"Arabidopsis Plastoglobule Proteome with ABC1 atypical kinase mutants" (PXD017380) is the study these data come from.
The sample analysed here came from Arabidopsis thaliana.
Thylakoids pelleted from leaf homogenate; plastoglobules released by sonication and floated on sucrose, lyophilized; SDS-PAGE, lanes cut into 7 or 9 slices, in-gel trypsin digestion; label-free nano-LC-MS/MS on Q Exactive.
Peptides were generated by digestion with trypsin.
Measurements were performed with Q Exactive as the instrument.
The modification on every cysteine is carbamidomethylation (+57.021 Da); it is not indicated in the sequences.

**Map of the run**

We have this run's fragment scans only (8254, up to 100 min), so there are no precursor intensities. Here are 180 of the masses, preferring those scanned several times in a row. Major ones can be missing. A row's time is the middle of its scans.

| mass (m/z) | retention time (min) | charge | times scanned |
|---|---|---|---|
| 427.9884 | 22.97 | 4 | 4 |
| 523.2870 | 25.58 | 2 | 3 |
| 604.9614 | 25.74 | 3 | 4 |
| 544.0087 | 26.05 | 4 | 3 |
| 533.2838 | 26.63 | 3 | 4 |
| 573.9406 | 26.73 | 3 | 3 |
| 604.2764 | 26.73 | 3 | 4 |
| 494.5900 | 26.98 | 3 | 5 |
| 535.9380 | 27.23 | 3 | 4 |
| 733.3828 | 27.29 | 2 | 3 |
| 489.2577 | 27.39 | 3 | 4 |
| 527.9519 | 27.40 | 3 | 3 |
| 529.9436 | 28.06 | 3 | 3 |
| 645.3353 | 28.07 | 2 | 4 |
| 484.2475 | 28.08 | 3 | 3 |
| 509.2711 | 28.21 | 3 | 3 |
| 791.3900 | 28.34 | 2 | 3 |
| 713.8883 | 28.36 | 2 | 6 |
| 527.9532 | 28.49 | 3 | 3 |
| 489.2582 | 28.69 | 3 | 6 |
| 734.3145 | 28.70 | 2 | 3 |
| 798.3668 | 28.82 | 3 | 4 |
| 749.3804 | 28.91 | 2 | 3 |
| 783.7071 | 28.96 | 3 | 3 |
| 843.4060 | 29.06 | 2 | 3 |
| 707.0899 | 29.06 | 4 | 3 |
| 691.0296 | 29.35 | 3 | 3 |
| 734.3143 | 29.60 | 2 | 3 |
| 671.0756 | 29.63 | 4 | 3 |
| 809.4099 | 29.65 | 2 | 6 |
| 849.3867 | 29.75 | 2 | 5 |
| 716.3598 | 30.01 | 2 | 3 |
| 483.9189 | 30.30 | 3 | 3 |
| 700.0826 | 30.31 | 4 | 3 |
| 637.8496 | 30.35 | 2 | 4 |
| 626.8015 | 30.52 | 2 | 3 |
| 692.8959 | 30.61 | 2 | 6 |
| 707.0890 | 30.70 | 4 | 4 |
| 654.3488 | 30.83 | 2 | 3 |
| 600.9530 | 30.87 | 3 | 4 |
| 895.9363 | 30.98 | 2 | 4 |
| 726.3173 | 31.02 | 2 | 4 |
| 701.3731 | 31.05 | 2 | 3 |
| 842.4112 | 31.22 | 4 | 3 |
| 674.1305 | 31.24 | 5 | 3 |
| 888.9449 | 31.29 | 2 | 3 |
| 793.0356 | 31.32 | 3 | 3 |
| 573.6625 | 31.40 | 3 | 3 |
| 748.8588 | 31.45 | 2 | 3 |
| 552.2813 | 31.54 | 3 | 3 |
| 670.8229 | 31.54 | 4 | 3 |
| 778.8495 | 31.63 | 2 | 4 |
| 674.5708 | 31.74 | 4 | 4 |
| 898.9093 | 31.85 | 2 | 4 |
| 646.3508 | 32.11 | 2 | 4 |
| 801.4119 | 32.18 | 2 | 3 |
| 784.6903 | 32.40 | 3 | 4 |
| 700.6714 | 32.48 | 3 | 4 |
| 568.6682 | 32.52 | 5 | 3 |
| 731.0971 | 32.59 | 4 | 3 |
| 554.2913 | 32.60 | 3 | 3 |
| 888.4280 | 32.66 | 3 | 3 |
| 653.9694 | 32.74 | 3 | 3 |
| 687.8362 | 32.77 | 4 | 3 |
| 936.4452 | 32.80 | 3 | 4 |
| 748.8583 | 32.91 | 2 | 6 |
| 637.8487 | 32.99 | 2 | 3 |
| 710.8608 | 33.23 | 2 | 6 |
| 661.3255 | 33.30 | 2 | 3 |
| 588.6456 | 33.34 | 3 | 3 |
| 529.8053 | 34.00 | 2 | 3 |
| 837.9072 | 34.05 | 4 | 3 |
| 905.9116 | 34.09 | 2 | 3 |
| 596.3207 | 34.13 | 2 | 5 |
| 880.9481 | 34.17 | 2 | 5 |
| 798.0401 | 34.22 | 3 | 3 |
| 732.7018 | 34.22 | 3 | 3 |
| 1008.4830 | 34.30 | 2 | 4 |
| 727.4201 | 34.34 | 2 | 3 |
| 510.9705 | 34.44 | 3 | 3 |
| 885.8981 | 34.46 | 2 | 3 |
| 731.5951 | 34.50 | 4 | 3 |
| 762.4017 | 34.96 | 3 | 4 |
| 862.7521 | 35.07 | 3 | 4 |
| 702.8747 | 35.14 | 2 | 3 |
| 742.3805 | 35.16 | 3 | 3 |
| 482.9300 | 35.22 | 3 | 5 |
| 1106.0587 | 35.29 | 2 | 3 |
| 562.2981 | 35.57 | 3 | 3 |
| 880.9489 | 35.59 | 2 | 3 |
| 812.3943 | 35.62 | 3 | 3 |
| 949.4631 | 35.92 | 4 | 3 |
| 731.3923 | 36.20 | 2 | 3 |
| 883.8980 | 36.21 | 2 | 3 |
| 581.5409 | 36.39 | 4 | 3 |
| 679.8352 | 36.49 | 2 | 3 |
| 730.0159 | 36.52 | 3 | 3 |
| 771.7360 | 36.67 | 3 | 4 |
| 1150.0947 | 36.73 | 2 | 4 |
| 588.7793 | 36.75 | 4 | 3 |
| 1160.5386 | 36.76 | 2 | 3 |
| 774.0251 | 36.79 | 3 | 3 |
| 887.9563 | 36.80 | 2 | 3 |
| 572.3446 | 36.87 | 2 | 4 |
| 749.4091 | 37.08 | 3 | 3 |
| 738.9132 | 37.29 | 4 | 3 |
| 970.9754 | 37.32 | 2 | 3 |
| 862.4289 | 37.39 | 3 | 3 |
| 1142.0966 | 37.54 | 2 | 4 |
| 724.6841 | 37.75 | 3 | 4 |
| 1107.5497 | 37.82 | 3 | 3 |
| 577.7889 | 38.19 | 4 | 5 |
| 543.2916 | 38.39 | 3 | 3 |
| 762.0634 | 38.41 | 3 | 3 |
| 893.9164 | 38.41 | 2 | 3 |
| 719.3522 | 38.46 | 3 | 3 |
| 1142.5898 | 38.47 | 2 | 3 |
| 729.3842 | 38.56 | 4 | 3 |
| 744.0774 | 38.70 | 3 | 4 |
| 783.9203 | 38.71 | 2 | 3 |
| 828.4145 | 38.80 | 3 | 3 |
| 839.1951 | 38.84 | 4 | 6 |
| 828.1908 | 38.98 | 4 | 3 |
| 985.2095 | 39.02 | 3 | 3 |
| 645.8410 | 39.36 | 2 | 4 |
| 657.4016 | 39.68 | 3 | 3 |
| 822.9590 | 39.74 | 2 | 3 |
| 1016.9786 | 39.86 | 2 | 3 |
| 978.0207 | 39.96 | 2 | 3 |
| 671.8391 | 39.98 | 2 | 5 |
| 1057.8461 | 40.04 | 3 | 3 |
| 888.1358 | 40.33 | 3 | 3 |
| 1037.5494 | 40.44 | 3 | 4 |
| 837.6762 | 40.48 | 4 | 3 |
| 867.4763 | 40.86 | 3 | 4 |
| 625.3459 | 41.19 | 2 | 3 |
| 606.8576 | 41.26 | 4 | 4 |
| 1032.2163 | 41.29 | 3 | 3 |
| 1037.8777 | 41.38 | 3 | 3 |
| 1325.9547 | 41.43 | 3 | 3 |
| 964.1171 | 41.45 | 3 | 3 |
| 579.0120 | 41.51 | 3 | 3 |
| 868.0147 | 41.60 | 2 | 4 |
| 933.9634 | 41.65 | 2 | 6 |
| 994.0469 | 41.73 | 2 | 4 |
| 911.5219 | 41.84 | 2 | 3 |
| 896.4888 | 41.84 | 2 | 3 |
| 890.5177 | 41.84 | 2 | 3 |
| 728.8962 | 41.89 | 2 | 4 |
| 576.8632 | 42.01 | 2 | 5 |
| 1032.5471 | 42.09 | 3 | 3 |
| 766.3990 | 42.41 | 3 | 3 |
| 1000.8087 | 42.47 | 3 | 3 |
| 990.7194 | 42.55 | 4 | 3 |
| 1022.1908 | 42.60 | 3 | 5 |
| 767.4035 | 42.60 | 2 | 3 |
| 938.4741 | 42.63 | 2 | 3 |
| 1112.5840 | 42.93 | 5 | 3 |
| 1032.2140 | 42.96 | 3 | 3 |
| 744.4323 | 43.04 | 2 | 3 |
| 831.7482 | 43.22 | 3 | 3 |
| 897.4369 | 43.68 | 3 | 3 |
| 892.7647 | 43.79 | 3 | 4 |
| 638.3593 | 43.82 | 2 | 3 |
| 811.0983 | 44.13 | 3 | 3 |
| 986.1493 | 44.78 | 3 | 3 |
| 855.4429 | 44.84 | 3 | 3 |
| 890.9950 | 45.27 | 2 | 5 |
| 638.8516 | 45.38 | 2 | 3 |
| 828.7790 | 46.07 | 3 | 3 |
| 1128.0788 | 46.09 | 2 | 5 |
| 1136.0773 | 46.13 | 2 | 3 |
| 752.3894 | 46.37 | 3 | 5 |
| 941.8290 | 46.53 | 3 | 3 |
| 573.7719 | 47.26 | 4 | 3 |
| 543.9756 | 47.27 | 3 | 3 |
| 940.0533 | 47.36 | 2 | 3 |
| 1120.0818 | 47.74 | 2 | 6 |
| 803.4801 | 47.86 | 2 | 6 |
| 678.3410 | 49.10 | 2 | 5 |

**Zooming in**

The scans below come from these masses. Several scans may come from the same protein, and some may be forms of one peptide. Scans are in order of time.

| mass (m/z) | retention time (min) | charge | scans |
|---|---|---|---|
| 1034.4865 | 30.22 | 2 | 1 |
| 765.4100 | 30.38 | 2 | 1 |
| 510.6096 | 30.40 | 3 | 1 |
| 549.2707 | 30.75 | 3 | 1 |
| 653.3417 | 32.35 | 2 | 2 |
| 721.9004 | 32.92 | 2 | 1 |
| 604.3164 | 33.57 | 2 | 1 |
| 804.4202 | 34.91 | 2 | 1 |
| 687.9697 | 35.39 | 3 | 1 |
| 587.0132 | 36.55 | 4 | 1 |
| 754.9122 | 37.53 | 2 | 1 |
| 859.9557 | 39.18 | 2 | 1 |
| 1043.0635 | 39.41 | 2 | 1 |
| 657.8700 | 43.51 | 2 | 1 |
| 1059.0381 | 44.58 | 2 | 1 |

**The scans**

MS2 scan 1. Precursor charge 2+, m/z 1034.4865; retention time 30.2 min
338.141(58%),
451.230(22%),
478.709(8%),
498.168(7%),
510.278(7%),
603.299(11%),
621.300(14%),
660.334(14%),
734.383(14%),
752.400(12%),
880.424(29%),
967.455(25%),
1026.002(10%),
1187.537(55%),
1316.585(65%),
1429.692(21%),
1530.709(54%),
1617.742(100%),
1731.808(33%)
Rank 1: AHELSTIEGYSGYGAEQGAK (probable, 90%)
From: LL-diaminopimelate aminotransferase, chloroplastic (DAP, Q93ZN9)
Annotation:
| m/z | ion |
|---|---|
| 338.141 | b3 |
| 451.230 | b4 |
| 603.299 | y6 |
| 621.300 | b6-H2O |
| 660.334 | y7 |
| 734.383 | b7-H2O |
| 752.400 | b7 |
| 880.424 | y9 |
| 967.455 | y10 |
| 1187.537 | y12 |
| 1316.585 | y13 |
| 1530.709 | y15 |
| 1617.742 | y16 |

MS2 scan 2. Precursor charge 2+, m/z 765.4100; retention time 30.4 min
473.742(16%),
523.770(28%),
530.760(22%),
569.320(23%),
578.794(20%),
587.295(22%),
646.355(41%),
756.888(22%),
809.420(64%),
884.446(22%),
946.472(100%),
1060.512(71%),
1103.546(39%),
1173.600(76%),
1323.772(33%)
Rank 1: SGVLLNHYGLTEAR (probable, 90%)
From: Citrate synthase 4, mitochondrial (CSY4, P20115)
Annotation:
| m/z | ion |
|---|---|
| 473.742 | y8++ |
| 530.760 | y9++ |
| 578.794 | y10-NH3++ |
| 587.295 | y10++ |
| 646.355 | y6 |
| 756.888 | p-NH3++ |
| 809.420 | y7 |
| 884.446 | b8 |
| 946.472 | y8 |
| 1060.512 | y9 |
| 1173.600 | y10 |

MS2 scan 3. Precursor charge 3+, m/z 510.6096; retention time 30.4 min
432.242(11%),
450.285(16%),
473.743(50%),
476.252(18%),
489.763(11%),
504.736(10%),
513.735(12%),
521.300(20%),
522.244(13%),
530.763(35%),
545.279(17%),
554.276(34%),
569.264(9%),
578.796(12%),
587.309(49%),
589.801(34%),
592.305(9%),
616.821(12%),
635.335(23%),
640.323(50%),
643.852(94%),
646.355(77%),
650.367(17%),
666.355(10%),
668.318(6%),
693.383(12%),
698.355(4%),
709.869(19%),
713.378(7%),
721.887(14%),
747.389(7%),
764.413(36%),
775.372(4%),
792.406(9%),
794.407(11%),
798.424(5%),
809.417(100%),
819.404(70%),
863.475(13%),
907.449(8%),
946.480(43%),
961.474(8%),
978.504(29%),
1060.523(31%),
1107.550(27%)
Same neutral mass as scan 2, in a different charge state and at about the same time. The peaks in common include scan 2's y6, y7, y8, y8++, y9, y9++ and y10++.
Rank 1: SGVLLNHYGLTEAR (confident, 99%)
From: Citrate synthase 4, mitochondrial (CSY4, P20115)
Annotation:
| m/z | ion |
|---|---|
| 473.743 | y8++ |
| 476.252 | y4 |
| 522.244 | y9-NH3++ |
| 530.763 | y9++ |
| 578.796 | y10-NH3++ |
| 587.309 | y10++ |
| 635.335 | y11-NH3++ |
| 643.852 | y11++ |
| 646.355 | y6 |
| 693.383 | y12++ |
| 713.378 | y13-NH3++ |
| 721.887 | y13++ |
| 809.417 | y7 |
| 946.480 | y8 |
| 1060.523 | y9 |

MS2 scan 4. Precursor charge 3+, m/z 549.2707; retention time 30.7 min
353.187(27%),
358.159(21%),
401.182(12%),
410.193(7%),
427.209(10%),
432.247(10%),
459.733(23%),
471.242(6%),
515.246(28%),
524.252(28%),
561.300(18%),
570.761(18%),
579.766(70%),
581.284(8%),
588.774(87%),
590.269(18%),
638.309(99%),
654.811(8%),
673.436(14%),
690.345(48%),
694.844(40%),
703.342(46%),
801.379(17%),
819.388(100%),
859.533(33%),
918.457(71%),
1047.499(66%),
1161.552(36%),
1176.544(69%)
Rank 1: EQIVEEVEEEEKR (confident, 99%)
From: Protein disulfide isomerase pTAC5, chloroplastic (PTAC5, A1A6M1)
Annotation:
| m/z | ion |
|---|---|
| 353.187 | b3-H2O |
| 410.193 | y6++ |
| 459.733 | y7++ |
| 515.246 | y8-H2O++ |
| 524.252 | y8++ |
| 561.300 | y4 |
| 579.766 | y9-H2O++ |
| 588.774 | y9++ |
| 638.309 | y10++ |
| 690.345 | y5 |
| 694.844 | y11++ |
| 801.379 | y6-H2O |
| 819.388 | y6 |
| 918.457 | y7 |
| 1047.499 | y8 |
| 1176.544 | y9 |

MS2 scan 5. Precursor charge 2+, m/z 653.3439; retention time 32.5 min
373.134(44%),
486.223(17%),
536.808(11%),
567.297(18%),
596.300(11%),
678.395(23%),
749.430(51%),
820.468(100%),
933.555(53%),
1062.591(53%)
Rank 1: NEEIAAFLDKR (confident, 99%)
From: Polyprotein of EF-Ts, chloroplastic (PETs, Q9SZD6)
Annotation:
| m/z | ion |
|---|---|
| 373.134 | b3 |
| 486.223 | b4 |
| 678.395 | y5 |
| 749.430 | y6 |
| 820.468 | y7 |
| 933.555 | y8 |
| 1062.591 | y9 |

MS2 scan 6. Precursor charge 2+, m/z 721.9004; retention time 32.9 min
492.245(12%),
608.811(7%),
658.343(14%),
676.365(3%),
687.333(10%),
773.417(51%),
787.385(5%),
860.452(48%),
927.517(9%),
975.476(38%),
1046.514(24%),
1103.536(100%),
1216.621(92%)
Rank 1: LILGADSPAITESR (confident, 99%)
From: Aspartate aminotransferase, cytoplasmic isozyme 1 (ASP2, P46645)
Annotation:
| m/z | ion |
|---|---|
| 492.245 | y4 |
| 608.811 | y12++ |
| 676.365 | y6 |
| 773.417 | y7 |
| 860.452 | y8 |
| 975.476 | y9 |
| 1046.514 | y10 |
| 1103.536 | y11 |
| 1216.621 | y12 |

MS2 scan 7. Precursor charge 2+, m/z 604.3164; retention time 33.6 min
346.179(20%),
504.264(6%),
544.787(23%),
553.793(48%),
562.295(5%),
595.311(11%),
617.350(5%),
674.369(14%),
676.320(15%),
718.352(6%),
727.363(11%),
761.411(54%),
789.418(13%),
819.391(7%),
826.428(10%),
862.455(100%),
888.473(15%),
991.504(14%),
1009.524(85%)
Rank 1: TPFTSGLDLEK (confident, 99%)
From: Dihydrolipoyl dehydrogenase 1, mitochondrial (LPD1, Q9M5K3) (or a close relative)
Annotation:
| m/z | ion |
|---|---|
| 346.179 | b3 |
| 504.264 | y4 |
| 544.787 | y10-H2O++ |
| 553.793 | y10++ |
| 595.311 | p-H2O++ |
| 617.350 | y5 |
| 674.369 | y6 |
| 761.411 | y7 |
| 819.391 | b8 |
| 862.455 | y8 |
| 991.504 | y9-H2O |
| 1009.524 | y9 |

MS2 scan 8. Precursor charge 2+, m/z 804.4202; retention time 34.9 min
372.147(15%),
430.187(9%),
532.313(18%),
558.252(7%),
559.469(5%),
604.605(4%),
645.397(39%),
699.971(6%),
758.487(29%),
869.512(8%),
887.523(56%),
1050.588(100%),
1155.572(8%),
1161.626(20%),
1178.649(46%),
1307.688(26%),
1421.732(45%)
Rank 1: SVNEQYEILNSAIK (confident, 99%)
From: Glycerol-3-phosphate acyltransferase, chloroplastic (ATS1, Q43307)
Annotation:
| m/z | ion |
|---|---|
| 532.313 | y5 |
| 558.252 | b5 |
| 645.397 | y6 |
| 758.487 | y7 |
| 869.512 | y8-H2O |
| 887.523 | y8 |
| 1050.588 | y9 |
| 1161.626 | y10-NH3 |
| 1178.649 | y10 |
| 1307.688 | y11 |
| 1421.732 | y12 |

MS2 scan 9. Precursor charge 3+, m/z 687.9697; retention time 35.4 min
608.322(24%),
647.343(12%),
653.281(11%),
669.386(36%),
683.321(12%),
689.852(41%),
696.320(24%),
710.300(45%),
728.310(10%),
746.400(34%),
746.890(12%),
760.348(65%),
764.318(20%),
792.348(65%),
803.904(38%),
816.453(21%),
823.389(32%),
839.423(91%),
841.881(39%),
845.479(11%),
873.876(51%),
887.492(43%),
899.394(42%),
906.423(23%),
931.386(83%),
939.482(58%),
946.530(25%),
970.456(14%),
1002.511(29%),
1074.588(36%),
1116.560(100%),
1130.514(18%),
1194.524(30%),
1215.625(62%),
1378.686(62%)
Rank 1: SLDYGANFSHM(ox)LGFDDEK (probable, 90%)
From: Citrate synthase 4, mitochondrial (CSY4, P20115)
Annotation:
| m/z | ion |
|---|---|
| 653.281 | y5 |
| 696.320 | b13-H2O++ |
| 710.300 | y6 |
| 728.310 | y12++ |
| 760.348 | y14-CH4SO++ |
| 792.348 | y14++ |
| 823.389 | y7 |
| 841.881 | y15-CH4SO++ |
| 873.876 | y15++ |
| 899.394 | y16-CH4SO++ |
| 906.423 | y8-CH4SO |
| 931.386 | y16++ |
| 1130.514 | y10-CH4SO |
| 1194.524 | y10 |

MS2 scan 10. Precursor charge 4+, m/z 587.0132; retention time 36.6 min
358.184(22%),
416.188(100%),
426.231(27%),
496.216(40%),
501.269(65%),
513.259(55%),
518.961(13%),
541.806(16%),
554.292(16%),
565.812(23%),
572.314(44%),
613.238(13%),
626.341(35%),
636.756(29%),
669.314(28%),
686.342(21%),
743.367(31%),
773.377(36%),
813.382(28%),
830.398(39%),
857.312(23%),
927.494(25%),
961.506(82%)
Rank 1: no peptide assigned

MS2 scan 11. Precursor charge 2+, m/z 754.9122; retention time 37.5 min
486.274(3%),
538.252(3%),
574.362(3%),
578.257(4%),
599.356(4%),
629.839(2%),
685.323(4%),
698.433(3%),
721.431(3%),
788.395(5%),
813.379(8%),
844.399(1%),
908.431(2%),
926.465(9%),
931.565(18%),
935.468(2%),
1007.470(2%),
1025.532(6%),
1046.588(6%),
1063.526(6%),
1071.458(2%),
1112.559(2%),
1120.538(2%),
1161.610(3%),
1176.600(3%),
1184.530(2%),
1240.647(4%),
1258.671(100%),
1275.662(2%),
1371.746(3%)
Rank 1: HLPDDPLFQLVSK (confident, 99%)
From: Citrate synthase 4, mitochondrial (CSY4, P20115) (or a close relative)
Annotation:
| m/z | ion |
|---|---|
| 486.274 | internal PLFQ |
| 538.252 | internal PDDPL |
| 574.362 | y5 |
| 578.257 | b5 |
| 599.356 | internal PLFQL |
| 629.839 | y11++ |
| 685.323 | internal PDDPLF |
| 721.431 | y6 |
| 788.395 | b7 |
| 931.565 | y8 |
| 935.468 | b8 |
| 1046.588 | y9 |
| 1063.526 | b9 |
| 1161.610 | y10 |
| 1176.600 | b10 |
| 1240.647 | y11-H2O |
| 1258.671 | y11 |
| 1275.662 | b11 |
| 1371.746 | y12 |

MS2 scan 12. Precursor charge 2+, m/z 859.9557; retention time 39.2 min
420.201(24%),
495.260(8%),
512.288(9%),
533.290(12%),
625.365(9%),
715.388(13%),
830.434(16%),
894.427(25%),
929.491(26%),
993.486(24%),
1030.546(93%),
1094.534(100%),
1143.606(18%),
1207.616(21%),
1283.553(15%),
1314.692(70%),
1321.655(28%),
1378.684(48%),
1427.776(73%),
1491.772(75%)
Rank 1: VQLGNITVDM(ox)VIGGMR (confident, 99%)
From: Citrate synthase 4, mitochondrial (CSY4, P20115)
Annotation:
| m/z | ion |
|---|---|
| 420.201 | y4 |
| 495.260 | b5-NH3 |
| 512.288 | b5 |
| 533.290 | y5 |
| 625.365 | b6 |
| 715.388 | y7-CH4SO |
| 894.427 | y8 |
| 929.491 | y9-CH4SO |
| 993.486 | y9 |
| 1094.534 | y10 |
| 1207.616 | y11 |
| 1314.692 | y13-CH4SO |
| 1321.655 | y12 |
| 1378.684 | y13 |
| 1427.776 | y14-CH4SO |
| 1491.772 | y14 |

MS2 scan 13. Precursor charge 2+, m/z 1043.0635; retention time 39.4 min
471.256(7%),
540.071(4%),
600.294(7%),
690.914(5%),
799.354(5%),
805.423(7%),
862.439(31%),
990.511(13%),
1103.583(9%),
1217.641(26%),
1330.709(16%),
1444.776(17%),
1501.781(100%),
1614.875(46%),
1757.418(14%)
Rank 1: ALTNAIGNLNLQGPYADALR (probable, 90%)
From: Alpha-glucan phosphorylase 2, cytosolic (PHS2, Q9SD76)
Annotation:
| m/z | ion |
|---|---|
| 471.256 | b5 |
| 805.423 | y7 |
| 862.439 | y8 |
| 990.511 | y9 |
| 1103.583 | y10 |
| 1217.641 | y11 |
| 1330.709 | y12 |
| 1444.776 | y13 |
| 1501.781 | y14 |
| 1614.875 | y15 |

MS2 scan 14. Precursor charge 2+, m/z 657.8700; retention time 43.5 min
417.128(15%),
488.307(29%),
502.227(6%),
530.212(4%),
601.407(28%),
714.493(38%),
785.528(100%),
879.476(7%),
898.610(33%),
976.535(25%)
Rank 1: GDDEIAILSLLR (probable, 90%)
From: Shewanella-like protein phosphatase 1 (SLP1, Q8L774)
Annotation:
| m/z | ion |
|---|---|
| 417.128 | b4 |
| 530.212 | b5 |
| 601.407 | y5 |
| 714.493 | y6 |
| 785.528 | y7 |
| 898.610 | y8 |

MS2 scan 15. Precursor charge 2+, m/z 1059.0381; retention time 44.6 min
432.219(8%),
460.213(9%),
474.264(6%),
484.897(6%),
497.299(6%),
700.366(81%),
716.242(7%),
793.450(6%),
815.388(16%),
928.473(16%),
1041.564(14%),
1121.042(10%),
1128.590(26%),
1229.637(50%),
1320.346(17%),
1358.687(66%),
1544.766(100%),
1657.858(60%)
Rank 1: GMTGLLWETSLLDPEEGIR (confident, 99%)
From: Citrate synthase 4, mitochondrial (CSY4, P20115)
Annotation:
| m/z | ion |
|---|---|
| 460.213 | b5 |
| 474.264 | y4 |
| 700.366 | y6 |
| 815.388 | y7 |
| 928.473 | y8 |
| 1041.564 | y9 |
| 1128.590 | y10 |
| 1229.637 | y11 |
| 1358.687 | y12 |
| 1544.766 | y13 |
| 1657.858 | y14 |

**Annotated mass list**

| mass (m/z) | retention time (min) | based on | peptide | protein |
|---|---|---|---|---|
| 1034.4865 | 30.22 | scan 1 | AHELSTIEGYSGYGAEQGAK | DAP |
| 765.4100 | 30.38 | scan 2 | SGVLLNHYGLTEAR | CSY4 |
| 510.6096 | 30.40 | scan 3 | SGVLLNHYGLTEAR | CSY4 |
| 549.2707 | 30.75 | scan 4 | EQIVEEVEEEEKR | PTAC5 |
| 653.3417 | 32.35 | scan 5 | NEEIAAFLDKR | PETs |
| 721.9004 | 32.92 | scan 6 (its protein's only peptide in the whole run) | LILGADSPAITESR | ASP2 (rests on one peptide) |
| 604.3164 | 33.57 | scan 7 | TPFTSGLDLEK | LPD1 (or a close relative) |
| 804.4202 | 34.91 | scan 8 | SVNEQYEILNSAIK | ATS1 |
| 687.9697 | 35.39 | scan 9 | SLDYGANFSHM(ox)LGFDDEK | CSY4 |
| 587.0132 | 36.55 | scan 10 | unknown | - |
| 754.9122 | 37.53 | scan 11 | HLPDDPLFQLVSK | CSY4 (or a close relative) |
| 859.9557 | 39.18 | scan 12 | VQLGNITVDM(ox)VIGGMR | CSY4 |
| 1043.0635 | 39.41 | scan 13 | ALTNAIGNLNLQGPYADALR | PHS2 |
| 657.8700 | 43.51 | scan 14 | GDDEIAILSLLR | SLP1 |
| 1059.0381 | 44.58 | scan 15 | GMTGLLWETSLLDPEEGIR | CSY4 |

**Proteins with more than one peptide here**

- Scans 2, 3, 9, 11, 12 and 15: 5 peptides of Citrate synthase 4, mitochondrial (CSY4, P20115). These scans cover residues 66-100, 240-257, 374-386 and 412-425 of its 474 residues. 1 of the peptides could also come from a close relative.